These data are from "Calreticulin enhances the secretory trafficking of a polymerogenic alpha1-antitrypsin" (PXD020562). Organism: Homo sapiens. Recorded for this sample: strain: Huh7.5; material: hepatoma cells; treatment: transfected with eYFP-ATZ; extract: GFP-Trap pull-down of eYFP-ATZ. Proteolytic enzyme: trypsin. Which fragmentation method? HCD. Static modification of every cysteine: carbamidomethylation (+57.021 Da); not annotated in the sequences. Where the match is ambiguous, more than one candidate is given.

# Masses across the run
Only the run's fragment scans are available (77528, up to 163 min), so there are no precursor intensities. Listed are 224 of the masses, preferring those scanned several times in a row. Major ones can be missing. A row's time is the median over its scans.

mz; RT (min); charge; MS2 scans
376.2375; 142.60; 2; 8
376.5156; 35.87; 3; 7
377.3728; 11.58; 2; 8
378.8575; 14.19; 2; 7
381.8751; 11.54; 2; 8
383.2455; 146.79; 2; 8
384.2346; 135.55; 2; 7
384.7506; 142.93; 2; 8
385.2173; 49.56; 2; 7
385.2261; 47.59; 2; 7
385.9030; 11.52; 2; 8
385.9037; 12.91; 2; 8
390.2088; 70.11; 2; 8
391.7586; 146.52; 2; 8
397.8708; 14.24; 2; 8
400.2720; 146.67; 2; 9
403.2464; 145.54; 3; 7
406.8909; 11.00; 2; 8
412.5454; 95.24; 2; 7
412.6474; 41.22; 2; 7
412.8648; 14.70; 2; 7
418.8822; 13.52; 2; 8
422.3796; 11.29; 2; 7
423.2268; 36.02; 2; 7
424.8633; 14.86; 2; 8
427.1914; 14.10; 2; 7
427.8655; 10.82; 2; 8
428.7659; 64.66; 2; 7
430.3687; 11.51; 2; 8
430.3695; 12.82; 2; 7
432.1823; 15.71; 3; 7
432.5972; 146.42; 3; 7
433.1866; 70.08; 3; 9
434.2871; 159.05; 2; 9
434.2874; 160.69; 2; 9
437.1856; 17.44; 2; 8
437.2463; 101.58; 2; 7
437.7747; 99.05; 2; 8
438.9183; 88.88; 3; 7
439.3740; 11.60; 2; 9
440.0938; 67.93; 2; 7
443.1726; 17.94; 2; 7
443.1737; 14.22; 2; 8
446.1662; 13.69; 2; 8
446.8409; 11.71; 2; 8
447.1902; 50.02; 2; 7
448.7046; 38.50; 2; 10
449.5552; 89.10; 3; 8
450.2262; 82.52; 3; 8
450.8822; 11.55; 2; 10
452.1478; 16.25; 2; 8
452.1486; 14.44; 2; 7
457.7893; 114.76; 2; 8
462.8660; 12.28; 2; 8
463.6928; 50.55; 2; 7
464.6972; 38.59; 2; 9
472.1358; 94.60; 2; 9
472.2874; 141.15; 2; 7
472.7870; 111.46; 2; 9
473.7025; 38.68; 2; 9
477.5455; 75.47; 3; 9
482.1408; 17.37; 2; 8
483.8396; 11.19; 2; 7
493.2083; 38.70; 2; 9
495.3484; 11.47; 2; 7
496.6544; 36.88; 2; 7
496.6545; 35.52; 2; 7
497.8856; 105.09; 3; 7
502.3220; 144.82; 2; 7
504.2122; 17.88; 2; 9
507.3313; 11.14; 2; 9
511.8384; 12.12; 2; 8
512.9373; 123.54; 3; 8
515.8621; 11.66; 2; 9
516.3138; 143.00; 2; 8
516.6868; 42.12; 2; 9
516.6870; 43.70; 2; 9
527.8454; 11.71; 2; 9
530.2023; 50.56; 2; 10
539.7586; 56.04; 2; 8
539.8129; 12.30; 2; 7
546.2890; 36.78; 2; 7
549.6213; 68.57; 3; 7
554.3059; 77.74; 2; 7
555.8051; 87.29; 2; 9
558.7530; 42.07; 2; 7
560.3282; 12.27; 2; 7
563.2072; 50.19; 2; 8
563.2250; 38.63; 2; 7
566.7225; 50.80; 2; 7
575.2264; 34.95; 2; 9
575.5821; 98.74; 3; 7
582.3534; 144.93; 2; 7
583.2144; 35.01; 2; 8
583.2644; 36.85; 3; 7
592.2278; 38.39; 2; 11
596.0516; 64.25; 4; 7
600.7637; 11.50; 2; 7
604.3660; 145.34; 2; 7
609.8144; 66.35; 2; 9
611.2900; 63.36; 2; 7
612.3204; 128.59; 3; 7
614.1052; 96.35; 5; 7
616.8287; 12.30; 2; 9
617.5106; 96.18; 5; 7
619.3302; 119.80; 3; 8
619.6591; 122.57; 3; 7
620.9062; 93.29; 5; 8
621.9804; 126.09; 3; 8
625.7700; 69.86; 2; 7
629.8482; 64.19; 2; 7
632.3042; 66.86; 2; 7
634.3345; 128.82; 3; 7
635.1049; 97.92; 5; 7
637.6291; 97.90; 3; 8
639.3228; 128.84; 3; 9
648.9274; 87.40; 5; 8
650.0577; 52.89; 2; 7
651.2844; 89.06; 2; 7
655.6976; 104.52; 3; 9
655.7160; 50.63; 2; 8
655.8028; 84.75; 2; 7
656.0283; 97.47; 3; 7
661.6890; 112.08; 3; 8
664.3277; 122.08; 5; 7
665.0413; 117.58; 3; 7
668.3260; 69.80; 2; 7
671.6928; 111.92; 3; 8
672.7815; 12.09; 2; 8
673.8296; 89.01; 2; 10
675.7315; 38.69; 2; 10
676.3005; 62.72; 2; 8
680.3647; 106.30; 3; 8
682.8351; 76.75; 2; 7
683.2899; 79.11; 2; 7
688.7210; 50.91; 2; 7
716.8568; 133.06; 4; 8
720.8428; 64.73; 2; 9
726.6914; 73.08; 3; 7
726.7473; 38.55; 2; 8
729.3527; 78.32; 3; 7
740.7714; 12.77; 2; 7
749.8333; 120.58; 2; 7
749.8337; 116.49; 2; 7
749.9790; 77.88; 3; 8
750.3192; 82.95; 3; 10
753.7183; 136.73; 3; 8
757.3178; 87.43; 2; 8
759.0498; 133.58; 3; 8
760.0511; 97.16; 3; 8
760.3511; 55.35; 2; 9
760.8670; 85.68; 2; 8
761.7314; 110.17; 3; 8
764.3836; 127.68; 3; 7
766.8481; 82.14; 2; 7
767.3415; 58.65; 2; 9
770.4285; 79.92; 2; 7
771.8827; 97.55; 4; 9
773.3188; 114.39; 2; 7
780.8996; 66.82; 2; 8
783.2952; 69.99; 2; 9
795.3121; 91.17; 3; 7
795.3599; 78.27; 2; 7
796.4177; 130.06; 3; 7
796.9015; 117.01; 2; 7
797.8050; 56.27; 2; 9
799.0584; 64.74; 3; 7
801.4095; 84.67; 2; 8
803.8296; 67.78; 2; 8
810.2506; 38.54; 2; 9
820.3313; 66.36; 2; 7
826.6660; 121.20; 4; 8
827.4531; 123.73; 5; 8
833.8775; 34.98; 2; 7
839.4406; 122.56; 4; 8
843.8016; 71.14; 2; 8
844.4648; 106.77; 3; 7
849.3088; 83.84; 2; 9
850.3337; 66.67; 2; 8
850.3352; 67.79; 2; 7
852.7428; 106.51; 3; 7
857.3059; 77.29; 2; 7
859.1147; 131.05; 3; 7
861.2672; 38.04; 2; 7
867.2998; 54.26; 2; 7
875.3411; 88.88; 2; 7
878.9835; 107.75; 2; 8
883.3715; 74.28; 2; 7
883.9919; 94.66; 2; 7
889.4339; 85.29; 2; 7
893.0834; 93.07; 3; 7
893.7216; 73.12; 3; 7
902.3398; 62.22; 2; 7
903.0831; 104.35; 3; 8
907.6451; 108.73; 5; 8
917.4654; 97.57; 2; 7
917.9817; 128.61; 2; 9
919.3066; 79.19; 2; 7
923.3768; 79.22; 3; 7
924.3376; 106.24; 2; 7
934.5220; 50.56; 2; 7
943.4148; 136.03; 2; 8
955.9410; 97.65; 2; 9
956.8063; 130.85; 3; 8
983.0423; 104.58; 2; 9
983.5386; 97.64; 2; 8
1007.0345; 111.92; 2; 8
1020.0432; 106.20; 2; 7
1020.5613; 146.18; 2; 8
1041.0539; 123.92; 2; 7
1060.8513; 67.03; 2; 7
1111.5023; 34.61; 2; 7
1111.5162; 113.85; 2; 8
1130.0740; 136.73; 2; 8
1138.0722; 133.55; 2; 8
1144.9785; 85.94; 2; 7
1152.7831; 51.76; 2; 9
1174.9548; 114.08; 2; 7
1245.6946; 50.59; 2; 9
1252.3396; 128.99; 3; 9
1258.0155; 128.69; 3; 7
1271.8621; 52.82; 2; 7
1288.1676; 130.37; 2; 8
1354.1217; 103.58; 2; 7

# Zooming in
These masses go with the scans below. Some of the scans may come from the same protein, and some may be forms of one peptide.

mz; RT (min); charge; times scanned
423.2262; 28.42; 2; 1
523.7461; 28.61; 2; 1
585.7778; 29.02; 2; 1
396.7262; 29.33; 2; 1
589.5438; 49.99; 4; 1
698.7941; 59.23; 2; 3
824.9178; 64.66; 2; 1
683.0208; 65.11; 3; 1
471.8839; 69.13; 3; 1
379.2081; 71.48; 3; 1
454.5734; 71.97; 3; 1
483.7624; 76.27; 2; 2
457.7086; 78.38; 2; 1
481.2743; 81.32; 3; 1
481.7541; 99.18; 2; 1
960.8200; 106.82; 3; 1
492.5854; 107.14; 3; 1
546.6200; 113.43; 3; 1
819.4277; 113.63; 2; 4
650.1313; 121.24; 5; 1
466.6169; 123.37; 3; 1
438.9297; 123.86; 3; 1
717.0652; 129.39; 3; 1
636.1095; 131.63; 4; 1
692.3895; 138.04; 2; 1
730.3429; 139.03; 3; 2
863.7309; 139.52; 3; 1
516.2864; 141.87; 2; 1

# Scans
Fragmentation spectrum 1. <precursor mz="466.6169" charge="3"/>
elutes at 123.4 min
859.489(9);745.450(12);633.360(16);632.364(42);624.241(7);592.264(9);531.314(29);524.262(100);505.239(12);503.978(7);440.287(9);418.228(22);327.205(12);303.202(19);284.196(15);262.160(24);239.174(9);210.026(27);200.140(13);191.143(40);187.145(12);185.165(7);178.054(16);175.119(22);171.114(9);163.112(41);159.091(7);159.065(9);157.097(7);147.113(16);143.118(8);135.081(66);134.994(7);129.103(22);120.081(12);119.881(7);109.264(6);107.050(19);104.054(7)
Top candidate: LGLVGVNLTLDGVK
Chance of being right: 99%
Fragment assignments: 129.103 y(1)-H2O | 143.118 a(2) | 147.113 y(1) | 171.114 b(2) | 284.196 b(3) | 303.202 y(3) | 327.205 VNL internal | 418.228 y(4) | 440.287 b(5) | 531.314 y(5) | 632.364 y(6) | 745.450 y(7) | 859.489 y(8)

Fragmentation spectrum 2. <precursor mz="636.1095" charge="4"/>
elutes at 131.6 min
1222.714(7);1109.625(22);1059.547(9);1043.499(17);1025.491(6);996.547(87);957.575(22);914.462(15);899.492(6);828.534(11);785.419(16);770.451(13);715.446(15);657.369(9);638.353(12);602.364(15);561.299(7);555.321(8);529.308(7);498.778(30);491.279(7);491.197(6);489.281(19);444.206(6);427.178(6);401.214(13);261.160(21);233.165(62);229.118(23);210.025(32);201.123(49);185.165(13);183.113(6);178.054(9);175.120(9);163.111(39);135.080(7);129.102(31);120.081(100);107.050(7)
Top candidate: KFLEVIKPFCAVLPEIQKPER
Chance of being right: 90%
Fragment assignments: 120.081 immonium F | 175.120 y(1) | 201.123 EV-CO internal | 229.118 EV internal | 233.165 FL-CO internal | 261.160 FL internal | 401.214 y(3) | 498.778 y(8)(2+) | 529.308 y(4) | 555.321 y(9)(2+) | 657.369 y(5) | 770.451 y(6) | 785.419 y(13)-NH3(2+) | 899.492 y(7) | 996.547 y(8) | 1109.625 y(9)

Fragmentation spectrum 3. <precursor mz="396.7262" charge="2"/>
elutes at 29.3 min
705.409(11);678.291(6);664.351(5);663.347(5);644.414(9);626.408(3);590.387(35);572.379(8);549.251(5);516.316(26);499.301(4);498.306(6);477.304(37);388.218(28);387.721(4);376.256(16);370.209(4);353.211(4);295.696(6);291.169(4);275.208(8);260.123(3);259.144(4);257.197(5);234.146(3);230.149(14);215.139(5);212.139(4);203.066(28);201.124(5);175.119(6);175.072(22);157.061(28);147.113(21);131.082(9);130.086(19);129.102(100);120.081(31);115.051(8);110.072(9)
Top candidate: SDLTTKK
Chance of being right: 99%
Fragment assignments: 129.102 y(1)-H2O | 130.086 y(1)-NH3 | 147.113 y(1) | 175.072 a(2) | 203.066 b(2) | 215.139 LT internal | 230.149 y(4)-H2O(2+) | 257.197 y(2)-H2O | 275.208 y(2) | 295.696 y(5)(2+) | 353.211 y(6)(2+) | 376.256 y(3) | 387.721 precursor-H2O(2+) | 477.304 y(4) | 572.379 y(5)-H2O | 590.387 y(5) | 705.409 y(6)

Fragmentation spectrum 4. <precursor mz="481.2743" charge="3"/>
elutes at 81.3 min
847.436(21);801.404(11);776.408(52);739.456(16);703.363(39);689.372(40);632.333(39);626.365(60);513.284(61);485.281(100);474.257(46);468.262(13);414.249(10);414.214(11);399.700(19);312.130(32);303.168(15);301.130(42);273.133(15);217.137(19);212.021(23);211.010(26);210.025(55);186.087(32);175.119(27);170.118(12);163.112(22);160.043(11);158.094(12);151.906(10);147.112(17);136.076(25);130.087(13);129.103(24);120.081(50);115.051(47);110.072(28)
Top candidate: HYIVLLASAPTEK
Chance of being right: 99%
Fragment assignments: 110.072 immonium H | 129.103 y(1)-H2O | 130.087 y(1)-NH3 | 136.076 immonium Y | 147.112 y(1) | 273.133 a(2) | 301.130 b(2) | 414.214 b(3) | 474.257 y(4) | 513.284 b(4) | 626.365 b(5) | 703.363 y(7) | 739.456 b(6)

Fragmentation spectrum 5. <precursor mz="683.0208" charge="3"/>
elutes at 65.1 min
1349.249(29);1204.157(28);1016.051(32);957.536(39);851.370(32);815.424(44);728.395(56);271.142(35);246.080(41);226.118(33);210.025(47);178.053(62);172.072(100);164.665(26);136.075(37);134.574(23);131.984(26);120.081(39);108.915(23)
Top candidate: GNVFSSPTAAGTPNKETAGLK
Chance of being right: 90%
Fragment assignments: 120.081 immonium F | 172.072 b(2) | 271.142 b(3) | 728.395 y(15)(2+) | 815.424 y(17)(2+) | 957.536 y(9)

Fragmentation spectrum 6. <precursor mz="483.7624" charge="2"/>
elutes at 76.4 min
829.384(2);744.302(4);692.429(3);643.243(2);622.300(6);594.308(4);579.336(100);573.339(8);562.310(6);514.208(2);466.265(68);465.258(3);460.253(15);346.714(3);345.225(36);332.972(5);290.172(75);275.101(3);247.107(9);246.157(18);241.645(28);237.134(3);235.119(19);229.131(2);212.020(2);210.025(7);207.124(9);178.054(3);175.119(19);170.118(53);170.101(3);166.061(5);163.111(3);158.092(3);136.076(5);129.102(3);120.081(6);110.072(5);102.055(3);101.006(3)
Top candidate: [-17.0265]-QYLPHVAR
Chance of being right: 99%
Fragment assignments: 110.072 immonium H | 136.076 immonium Y | 158.092 y(1)-NH3 | 175.119 y(1) | 207.124 PH-CO internal | 229.131 y(2)-NH3 | 235.119 PH internal | 237.134 HV internal | 241.645 y(4)(2+) | 246.157 y(2) | 247.107 a(2) | 275.101 b(2) | 290.172 y(5)(2+) | 345.225 y(3) | 346.714 y(6)(2+) | 465.258 y(4)-NH3 | 562.310 y(5)-NH3 | 579.336 y(5) | 594.308 a(5) | 622.300 b(5)

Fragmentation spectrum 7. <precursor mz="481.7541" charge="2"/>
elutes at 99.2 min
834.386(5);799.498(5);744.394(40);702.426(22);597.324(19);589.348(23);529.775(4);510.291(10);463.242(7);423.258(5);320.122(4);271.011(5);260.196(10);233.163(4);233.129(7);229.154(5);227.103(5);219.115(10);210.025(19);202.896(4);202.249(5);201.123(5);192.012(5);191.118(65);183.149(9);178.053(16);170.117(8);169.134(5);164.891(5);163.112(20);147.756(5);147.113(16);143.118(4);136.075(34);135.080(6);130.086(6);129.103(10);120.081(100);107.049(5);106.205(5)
Top candidate: AFFSSYLK
Chance of being right: 99%
Fragment assignments: 120.081 immonium F | 129.103 y(1)-H2O | 130.086 y(1)-NH3 | 136.075 immonium Y | 147.113 y(1) | 191.118 a(2) | 219.115 b(2) | 260.196 y(2) | 423.258 y(3) | 510.291 y(4) | 597.324 y(5) | 744.394 y(6)

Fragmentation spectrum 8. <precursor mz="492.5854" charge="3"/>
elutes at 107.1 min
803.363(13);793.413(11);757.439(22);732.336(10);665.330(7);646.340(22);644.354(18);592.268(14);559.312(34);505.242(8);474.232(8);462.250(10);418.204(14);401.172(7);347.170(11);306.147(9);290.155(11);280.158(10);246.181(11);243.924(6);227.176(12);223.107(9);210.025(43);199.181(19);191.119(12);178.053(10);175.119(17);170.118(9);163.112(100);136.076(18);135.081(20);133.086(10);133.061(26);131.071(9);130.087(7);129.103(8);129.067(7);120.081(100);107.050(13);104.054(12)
Top candidate: FASYLTFSPSEVK
Chance of being right: 99%
Fragment assignments: 120.081 immonium F | 129.103 y(1)-H2O | 130.087 y(1)-NH3 | 136.076 immonium Y | 191.119 a(2) | 246.181 y(2) | 280.158 y(5)(2+) | 306.147 b(3) | 462.250 y(4) | 559.312 y(5) | 646.340 y(6) | 665.330 b(6)-H2O | 793.413 y(7)

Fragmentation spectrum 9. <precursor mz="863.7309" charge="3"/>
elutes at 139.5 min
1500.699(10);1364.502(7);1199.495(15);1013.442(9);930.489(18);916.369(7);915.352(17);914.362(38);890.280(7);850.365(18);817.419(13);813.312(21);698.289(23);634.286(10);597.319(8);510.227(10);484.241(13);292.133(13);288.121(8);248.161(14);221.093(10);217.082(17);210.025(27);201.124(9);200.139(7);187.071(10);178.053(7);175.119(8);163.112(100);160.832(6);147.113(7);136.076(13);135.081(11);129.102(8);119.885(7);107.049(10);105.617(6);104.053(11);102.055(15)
Top candidate: YGLPDSLAILSEMGEVTDGMM[+15.9949]DTK
Chance of being right: 75%
Next best: YGLPDSLAILSEMGEVTDGM[+15.9949]MDTK 10%
The fragments leave the site open.
Fragment assignments, assuming the first: 102.055 immonium E | 104.053 immonium M | 129.102 y(1)-H2O | 136.076 immonium Y | 147.113 y(1) | 221.093 b(2) | 248.161 y(2) | 484.241 PDSLA internal | 510.227 y(4) | 634.286 y(6)-CH4SO | 698.289 y(6) | 813.312 y(7) | 817.419 b(8) | 850.365 y(8)-CH4SO | 914.362 y(8) | 930.489 b(9) | 1013.442 y(9) | 1199.495 y(11)

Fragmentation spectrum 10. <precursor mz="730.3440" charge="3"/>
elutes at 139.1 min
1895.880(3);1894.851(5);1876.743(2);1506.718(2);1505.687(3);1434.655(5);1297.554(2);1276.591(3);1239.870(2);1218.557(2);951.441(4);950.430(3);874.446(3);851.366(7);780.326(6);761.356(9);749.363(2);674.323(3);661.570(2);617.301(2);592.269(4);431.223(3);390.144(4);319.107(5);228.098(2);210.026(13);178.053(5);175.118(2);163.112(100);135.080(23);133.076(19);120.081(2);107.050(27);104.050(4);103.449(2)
Top candidate: none found

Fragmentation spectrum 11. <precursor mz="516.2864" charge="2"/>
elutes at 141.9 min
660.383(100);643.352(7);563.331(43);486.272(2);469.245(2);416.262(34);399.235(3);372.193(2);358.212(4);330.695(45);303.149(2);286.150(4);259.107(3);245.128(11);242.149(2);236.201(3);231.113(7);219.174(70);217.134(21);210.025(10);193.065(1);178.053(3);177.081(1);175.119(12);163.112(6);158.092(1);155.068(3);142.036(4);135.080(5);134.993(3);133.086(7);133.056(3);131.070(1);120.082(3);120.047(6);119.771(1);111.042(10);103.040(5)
Top candidate: [-17.0265]-QFLPFLQR
Chance of being right: 99%
Fragment assignments: 120.082 immonium F | 158.092 y(1)-NH3 | 175.119 y(1) | 217.134 PF-CO internal | 231.113 a(2) | 242.149 LQ internal | 245.128 PF internal | 259.107 b(2) | 286.150 y(2)-NH3 | 330.695 y(5)(2+) | 358.212 FLP internal | 372.193 b(3) | 399.235 y(3)-NH3 | 416.262 y(3) | 469.245 b(4) | 486.272 PFLQ internal | 563.331 y(4) | 643.352 y(5)-NH3 | 660.383 y(5)

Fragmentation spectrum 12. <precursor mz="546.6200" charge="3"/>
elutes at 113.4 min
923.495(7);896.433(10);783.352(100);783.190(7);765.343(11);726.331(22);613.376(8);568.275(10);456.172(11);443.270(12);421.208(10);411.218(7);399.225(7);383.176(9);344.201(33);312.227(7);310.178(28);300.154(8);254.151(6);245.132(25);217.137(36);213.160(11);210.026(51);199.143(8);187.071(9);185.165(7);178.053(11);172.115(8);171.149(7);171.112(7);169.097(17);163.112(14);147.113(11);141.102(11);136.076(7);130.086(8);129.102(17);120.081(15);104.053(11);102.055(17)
Top candidate: MIVVLGEIGGTEEYK
Chance of being right: 99%
Fragment assignments: 102.055 immonium E | 104.053 immonium M | 129.102 y(1)-H2O | 130.086 y(1)-NH3 | 136.076 immonium Y | 147.113 y(1) | 171.112 LG internal | 171.149 VV-CO internal | 185.165 IV-CO internal | 187.071 GE internal | 199.143 VV internal | 213.160 IV internal | 217.137 a(2) | 245.132 b(2) | 300.154 LGE internal | 310.178 y(2) | 312.227 IVV internal | 344.201 b(3) | 383.176 y(7)-H2O(2+) | 399.225 VLGE internal | 421.208 y(3)-H2O | 443.270 b(4) | 613.376 b(6) | 726.331 y(6) | 765.343 y(7)-H2O | 783.352 y(7) | 896.433 y(8)

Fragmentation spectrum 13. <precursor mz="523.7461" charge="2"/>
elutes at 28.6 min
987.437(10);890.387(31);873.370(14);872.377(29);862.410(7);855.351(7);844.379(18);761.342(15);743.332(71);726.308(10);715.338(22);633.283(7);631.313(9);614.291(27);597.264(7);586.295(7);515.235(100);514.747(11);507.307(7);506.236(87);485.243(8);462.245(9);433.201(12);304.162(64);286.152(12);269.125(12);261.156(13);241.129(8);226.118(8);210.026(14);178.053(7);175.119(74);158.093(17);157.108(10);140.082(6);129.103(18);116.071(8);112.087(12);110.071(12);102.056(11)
Top candidate: REQAEEER
Chance of being right: 99%
Fragment assignments: 102.056 immonium E | 112.087 immonium R-NH3 | 157.108 y(1)-H2O | 158.093 y(1)-NH3 | 175.119 y(1) | 269.125 b(2)-NH3 | 286.152 b(2) | 304.162 y(2) | 433.201 y(3) | 485.243 b(4) | 514.747 precursor-H2O(2+) | 515.235 precursor-NH3(2+) | 586.295 a(5) | 597.264 b(5)-NH3 | 614.291 b(5) | 633.283 y(5) | 715.338 a(6) | 726.308 b(6)-NH3 | 743.332 b(6) | 761.342 y(6) | 844.379 a(7) | 855.351 b(7)-NH3 | 872.377 b(7) | 873.370 y(7)-NH3 | 890.387 y(7)

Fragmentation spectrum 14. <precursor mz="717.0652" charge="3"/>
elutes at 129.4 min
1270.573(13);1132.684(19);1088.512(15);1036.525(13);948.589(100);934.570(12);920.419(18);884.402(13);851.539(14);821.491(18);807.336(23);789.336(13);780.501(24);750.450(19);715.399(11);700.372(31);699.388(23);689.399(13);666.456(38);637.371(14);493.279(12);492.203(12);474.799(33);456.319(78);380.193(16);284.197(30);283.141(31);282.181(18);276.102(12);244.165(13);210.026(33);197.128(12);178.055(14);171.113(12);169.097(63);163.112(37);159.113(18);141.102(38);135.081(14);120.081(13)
Top candidate: TSSTDLSDIPALPANPIPVIK
Chance of being right: 90%
Fragment assignments: 282.181 IPA internal | 283.141 PAN internal | 380.193 PANP internal | 456.319 y(4) | 474.799 y(9)(2+) | 493.279 PANPI internal | 666.456 y(6) | 780.501 y(7) | 789.336 b(8)-H2O | 807.336 b(8) | 851.539 y(8) | 920.419 b(9) | 948.589 y(9) | 1088.512 b(11)

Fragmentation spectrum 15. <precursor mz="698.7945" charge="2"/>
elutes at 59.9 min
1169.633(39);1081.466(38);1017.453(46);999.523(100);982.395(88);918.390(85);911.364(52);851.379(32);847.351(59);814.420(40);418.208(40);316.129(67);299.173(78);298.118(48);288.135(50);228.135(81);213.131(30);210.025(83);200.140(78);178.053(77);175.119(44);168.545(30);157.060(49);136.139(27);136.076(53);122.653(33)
Top candidate: not identified

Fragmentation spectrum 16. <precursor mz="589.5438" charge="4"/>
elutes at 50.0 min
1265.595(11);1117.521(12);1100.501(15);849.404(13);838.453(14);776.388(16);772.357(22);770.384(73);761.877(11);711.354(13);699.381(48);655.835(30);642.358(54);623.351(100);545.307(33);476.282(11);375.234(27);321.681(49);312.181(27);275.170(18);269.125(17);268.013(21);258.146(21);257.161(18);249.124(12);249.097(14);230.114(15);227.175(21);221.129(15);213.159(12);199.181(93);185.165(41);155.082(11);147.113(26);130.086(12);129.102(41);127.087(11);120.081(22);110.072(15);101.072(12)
Top candidate: VLQHYQESDKGEELGPGNVQK
Chance of being right: 90%
Fragment assignments: 101.072 immonium Q | 110.072 immonium H | 129.102 y(1)-H2O | 130.086 y(1)-NH3 | 147.113 y(1) | 185.165 a(2) | 213.159 b(2) | 257.161 y(2)-H2O | 258.146 y(2)-NH3 | 269.125 PGN internal | 275.170 y(2) | 321.681 y(6)(2+) | 545.307 y(5) | 642.358 y(6) | 699.381 y(7) | 772.357 b(13)(2+) | 849.404 y(16)-NH3(2+) | 1100.501 b(9)

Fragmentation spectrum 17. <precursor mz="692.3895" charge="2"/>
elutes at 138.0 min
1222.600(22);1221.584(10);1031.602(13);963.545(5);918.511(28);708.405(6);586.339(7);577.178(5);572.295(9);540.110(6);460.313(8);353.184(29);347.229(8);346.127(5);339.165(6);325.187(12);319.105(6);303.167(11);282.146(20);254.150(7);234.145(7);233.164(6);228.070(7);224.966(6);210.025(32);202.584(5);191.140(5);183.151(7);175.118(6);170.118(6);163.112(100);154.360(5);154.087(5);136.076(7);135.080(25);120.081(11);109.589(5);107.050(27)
Top candidate: [-17.0265]-QGLAITDEILLSK
Chance of being right: 99%
Fragment assignments: 234.145 y(2) | 254.150 a(3) | 282.146 b(3) | 325.187 a(4) | 346.127 TDE internal | 347.229 y(3) | 353.184 b(4) | 460.313 y(4) | 918.511 y(8) | 1031.602 y(9)

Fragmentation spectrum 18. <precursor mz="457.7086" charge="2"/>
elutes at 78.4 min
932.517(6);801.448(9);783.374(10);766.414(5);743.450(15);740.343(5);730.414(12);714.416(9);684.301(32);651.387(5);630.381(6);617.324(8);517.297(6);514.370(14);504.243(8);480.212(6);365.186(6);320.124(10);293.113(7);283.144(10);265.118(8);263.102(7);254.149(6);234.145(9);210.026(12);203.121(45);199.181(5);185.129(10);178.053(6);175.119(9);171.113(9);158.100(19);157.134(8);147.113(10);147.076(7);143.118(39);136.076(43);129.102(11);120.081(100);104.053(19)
Top candidate: MVGFDMSK
Chance of being right: 99%
Fragment assignments: 104.053 immonium M | 120.081 immonium F | 129.102 y(1)-H2O | 147.113 y(1) | 203.121 a(2) | 234.145 y(2) | 263.102 FD internal | 320.124 GFD internal | 365.186 y(3) | 480.212 y(4) | 684.301 y(6) | 783.374 y(7)
Likely co-fragmented peptide: LALLEEAR (2+), giving 175.119 y(1) | 185.129 b(2) | 504.243 y(4) | 617.324 y(5) | 730.414 y(6) | 801.448 y(7)

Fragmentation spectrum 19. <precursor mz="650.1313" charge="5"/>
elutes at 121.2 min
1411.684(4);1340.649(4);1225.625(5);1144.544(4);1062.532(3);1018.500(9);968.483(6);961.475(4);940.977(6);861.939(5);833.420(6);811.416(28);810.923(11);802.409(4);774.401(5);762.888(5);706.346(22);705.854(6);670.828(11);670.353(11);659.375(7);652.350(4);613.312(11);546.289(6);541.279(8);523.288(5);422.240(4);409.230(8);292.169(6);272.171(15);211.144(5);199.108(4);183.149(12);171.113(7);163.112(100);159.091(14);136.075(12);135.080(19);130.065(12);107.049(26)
Top candidate: NNKEPIIEDILNLESSPTASGSSVSPGLYSK
Chance of being right: 40%
Fragment assignments: 136.075 immonium Y | 199.108 y(3)(2+) | 541.279 y(11)(2+) | 670.828 y(14)(2+) | 762.888 y(16)(2+) | 833.420 y(8)-NH3 | 861.939 b(15)(2+) | 1340.649 y(14)

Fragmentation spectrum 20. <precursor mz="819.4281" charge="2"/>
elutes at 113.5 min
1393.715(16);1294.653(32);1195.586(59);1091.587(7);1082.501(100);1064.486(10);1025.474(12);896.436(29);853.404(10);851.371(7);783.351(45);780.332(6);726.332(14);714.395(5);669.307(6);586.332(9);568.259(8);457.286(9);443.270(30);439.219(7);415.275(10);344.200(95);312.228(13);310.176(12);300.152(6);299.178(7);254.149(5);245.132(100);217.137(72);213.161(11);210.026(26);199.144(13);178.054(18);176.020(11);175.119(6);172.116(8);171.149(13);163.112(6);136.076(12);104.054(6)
Same neutral mass as scan 12, at another charge and at about the same time. Recurring here: scan 12's b(2), b(3), b(4), y(2), y(6), y(7) and y(8).
Top candidate: MIVVLGEIGGTEEYK
Chance of being right: 99%
Fragment assignments: 104.054 immonium M | 136.076 immonium Y | 171.149 VV-CO internal | 199.144 VV internal | 213.161 IV internal | 217.137 a(2) | 245.132 b(2) | 310.176 y(2) | 312.228 IVV internal | 344.200 b(3) | 415.275 a(4) | 439.219 y(3) | 443.270 b(4) | 568.259 y(4) | 669.307 y(5) | 726.332 y(6) | 783.351 y(7) | 896.436 y(8) | 1025.474 y(9) | 1064.486 y(10)-H2O | 1082.501 y(10) | 1195.586 y(11) | 1294.653 y(12) | 1393.715 y(13)

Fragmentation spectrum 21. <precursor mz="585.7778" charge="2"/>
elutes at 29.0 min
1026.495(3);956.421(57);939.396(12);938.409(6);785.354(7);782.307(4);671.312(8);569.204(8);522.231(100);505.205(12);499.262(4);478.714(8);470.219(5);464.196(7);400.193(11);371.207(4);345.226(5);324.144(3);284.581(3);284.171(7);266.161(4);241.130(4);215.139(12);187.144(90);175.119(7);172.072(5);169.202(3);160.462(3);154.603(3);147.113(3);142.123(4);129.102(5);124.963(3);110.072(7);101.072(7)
Top candidate: TIGNNGDQSHK
Chance of being right: 99%
Fragment assignments: 101.072 immonium Q | 110.072 immonium H | 129.102 y(1)-H2O | 147.113 y(1) | 172.072 GN internal | 187.144 a(2) | 215.139 b(2) | 266.161 y(2)-H2O | 284.171 y(2) | 371.207 y(3) | 478.714 y(9)(2+) | 499.262 y(4) | 671.312 y(6) | 785.354 y(7) | 938.409 y(9)-H2O | 939.396 y(9)-NH3 | 956.421 y(9)

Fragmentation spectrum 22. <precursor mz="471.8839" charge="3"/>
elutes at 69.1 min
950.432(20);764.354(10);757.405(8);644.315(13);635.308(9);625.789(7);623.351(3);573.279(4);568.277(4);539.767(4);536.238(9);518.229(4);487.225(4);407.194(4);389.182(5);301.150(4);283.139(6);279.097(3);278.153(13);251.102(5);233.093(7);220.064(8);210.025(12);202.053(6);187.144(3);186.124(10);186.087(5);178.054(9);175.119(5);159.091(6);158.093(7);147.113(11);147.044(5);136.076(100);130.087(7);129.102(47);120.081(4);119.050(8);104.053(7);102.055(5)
Top candidate: YDGKWEVEEMK
Chance of being right: 99%
Fragment assignments: 102.055 immonium E | 104.053 immonium M | 129.102 y(1)-H2O | 130.087 y(1)-NH3 | 136.076 immonium Y | 147.113 y(1) | 159.091 immonium W | 186.124 GK internal | 251.102 a(2) | 278.153 y(2) | 279.097 b(2) | 301.150 DGK internal | 389.182 y(3)-H2O | 407.194 y(3) | 518.229 y(4)-H2O | 536.238 y(4) | 539.767 y(8)(2+) | 568.277 y(9)(2+) | 625.789 y(10)(2+) | 635.308 y(5) | 764.354 y(6) | 950.432 y(7)

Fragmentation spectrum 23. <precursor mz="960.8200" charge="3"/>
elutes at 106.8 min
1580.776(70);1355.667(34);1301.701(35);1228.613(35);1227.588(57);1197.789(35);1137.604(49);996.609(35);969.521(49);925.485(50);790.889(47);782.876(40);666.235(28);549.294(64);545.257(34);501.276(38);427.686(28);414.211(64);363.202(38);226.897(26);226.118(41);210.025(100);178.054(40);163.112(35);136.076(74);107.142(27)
Top candidate: YHLMPIITPAYPQQNSTYNVSVSTR
Chance of being right: 90%
Fragment assignments: 136.076 immonium Y | 226.118 PQ internal | 363.202 y(3) | 414.211 b(3) | 545.257 b(4) | 549.294 y(5) | 790.889 y(14)(2+) | 925.485 y(8) | 969.521 b(8) | 1137.604 b(10) | 1227.588 y(11) | 1355.667 y(12) | 1580.776 y(14)

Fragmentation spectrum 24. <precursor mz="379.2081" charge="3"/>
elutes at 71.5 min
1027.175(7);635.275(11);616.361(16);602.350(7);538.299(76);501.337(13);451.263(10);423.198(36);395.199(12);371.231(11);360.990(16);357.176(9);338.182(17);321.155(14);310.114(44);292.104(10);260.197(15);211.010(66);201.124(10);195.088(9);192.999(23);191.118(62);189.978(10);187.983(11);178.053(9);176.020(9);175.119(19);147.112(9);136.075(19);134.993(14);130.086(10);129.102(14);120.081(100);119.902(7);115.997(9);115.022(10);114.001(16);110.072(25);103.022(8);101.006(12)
Top candidate: HGDLPDIQIK
Chance of being right: 99%
Fragment assignments: 110.072 immonium H | 129.102 y(1)-H2O | 130.086 y(1)-NH3 | 147.112 y(1) | 195.088 b(2) | 260.197 y(2) | 292.104 b(3)-H2O | 310.114 b(3) | 357.176 DIQ internal | 371.231 y(3)-NH3 | 395.199 a(4) | 423.198 b(4) | 501.337 y(4) | 616.361 y(5) | 635.275 b(6)

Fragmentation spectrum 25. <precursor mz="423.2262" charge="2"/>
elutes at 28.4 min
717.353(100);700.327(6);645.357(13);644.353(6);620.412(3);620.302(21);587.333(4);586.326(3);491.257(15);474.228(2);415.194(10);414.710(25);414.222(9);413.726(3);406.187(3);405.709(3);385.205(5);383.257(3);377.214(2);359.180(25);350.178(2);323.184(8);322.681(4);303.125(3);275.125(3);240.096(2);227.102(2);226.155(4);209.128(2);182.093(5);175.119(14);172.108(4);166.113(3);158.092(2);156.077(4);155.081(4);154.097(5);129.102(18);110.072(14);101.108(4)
Top candidate: KPENTTR
Chance of being right: 99%
Fragment assignments: 101.108 a(1) | 158.092 y(1)-NH3 | 175.119 y(1) | 209.128 b(2)-NH3 | 226.155 b(2) | 227.102 PE internal | 350.178 y(6)-H2O(2+) | 359.180 y(6)(2+) | 377.214 y(3) | 414.222 precursor-H2O(2+) | 414.710 precursor-NH3(2+) | 474.228 y(4)-NH3 | 491.257 y(4) | 620.302 y(5) | 700.327 y(6)-NH3 | 717.353 y(6)

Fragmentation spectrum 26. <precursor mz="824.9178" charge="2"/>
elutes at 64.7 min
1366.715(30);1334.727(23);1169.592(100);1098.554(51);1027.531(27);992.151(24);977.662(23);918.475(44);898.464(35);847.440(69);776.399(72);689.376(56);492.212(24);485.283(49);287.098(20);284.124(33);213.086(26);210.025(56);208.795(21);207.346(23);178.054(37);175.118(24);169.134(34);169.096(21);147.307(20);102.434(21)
Top candidate: APDPVAAETAAQGPTPR
Chance of being right: 90%
Fragment assignments: 169.096 b(2) | 175.118 y(1) | 284.124 b(3) | 898.464 y(9) | 1098.554 y(11) | 1169.592 y(12)

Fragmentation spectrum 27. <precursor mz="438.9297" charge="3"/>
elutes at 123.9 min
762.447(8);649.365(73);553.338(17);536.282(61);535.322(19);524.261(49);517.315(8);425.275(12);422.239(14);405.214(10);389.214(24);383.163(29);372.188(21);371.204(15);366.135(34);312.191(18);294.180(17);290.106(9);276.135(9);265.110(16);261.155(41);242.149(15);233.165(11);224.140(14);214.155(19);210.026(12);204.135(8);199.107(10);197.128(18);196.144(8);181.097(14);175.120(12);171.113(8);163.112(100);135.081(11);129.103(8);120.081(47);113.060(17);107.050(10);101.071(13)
Top candidate: QLPTLILFQGGK
Chance of being right: 99%
Fragment assignments: 101.071 a(1) | 120.081 immonium F | 129.103 y(1)-H2O | 171.113 PT-CO internal | 181.097 PT-H2O internal | 199.107 PT internal | 204.135 y(2) | 214.155 a(2) | 224.140 b(2)-H2O | 242.149 b(2) | 261.155 y(3) | 276.135 FQ internal | 294.180 LPT-H2O internal | 312.191 LPT internal | 371.204 y(4)-H2O | 372.188 y(4)-NH3 | 389.214 y(4) | 422.239 b(4)-H2O | 425.275 LPTL internal | 535.322 b(5)-H2O | 536.282 y(5) | 553.338 b(5) | 649.365 y(6) | 762.447 y(7)

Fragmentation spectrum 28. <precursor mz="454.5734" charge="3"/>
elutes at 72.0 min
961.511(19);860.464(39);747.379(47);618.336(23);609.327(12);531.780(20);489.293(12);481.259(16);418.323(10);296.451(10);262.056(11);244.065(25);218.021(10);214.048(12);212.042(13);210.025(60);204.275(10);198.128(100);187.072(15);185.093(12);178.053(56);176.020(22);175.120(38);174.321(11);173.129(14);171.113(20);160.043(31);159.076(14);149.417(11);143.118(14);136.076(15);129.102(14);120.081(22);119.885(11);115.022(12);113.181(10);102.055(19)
Top candidate: LGETTLEEWKR
Chance of being right: 99%
Fragment assignments: 102.055 immonium E | 143.118 a(2) | 171.113 b(2) | 175.120 y(1) | 481.259 y(7)(2+) | 489.293 y(3) | 531.780 y(8)(2+) | 618.336 y(4) | 747.379 y(5) | 860.464 y(6) | 961.511 y(7)

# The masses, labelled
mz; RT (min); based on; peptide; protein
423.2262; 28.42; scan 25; KPENTTR; CMTM6
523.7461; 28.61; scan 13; REQAEEER; ATP5IF1
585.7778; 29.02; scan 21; TIGNNGDQSHK; DHRS7
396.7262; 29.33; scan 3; SDLTTKK; RAB1B (or a close relative)
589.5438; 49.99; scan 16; VLQHYQESDKGEELGPGNVQK; MTCH2
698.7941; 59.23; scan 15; not assigned; -
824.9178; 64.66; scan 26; APDPVAAETAAQGPTPR; FADS1
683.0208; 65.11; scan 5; GNVFSSPTAAGTPNKETAGLK; CALD1
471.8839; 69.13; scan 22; YDGKWEVEEMK; CANX
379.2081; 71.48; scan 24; HGDLPDIQIK; PRKDC
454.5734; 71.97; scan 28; LGETTLEEWKR; TCAF1
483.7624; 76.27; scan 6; [-17.0265]-QYLPHVAR; SURF4
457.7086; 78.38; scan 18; MVGFDMSK; SCP2
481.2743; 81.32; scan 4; HYIVLLASAPTEK; PAPOLA
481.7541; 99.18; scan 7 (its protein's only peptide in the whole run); AFFSSYLK; QSOX2 (rests on one peptide)
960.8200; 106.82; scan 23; YHLMPIITPAYPQQNSTYNVSVSTR; PAPOLA
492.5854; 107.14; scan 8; FASYLTFSPSEVK; ALDH18A1
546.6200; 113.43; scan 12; MIVVLGEIGGTEEYK; ACLY
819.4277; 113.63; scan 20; MIVVLGEIGGTEEYK; ACLY
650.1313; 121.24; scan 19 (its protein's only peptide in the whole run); NNKEPIIEDILNLESSPTASGSSVSPGLYSK (only a guess); FERMT1, if the peptide is right (rests on one peptide)
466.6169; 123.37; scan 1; LGLVGVNLTLDGVK; ACLY
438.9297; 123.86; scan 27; QLPTLILFQGGK; TMX2
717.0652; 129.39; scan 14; TSSTDLSDIPALPANPIPVIK; PAPOLA
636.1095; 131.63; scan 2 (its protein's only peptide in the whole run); KFLEVIKPFCAVLPEIQKPER; SEC61A2 (rests on one peptide)
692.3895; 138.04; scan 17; [-17.0265]-QGLAITDEILLSK; PAPOLA
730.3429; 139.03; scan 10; not assigned; -
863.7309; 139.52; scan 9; YGLPDSLAILSEMGEVTDGMM[+15.9949]DTK (site uncertain); CCDC47
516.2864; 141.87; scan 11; [-17.0265]-QFLPFLQR; SND1

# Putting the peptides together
- Scans 1, 12 and 20: 2 peptides of ATP-citrate synthase (ACLY, P53396). These scans cover residues 69-82 and 712-726 of its 1101 residues.
- Scans 4, 14, 17 and 23: 4 peptides of Poly(A) polymerase alpha (PAPOLA, P51003). These scans cover residues 310-334, 343-355, 373-385 and 716-736 of its 745 residues.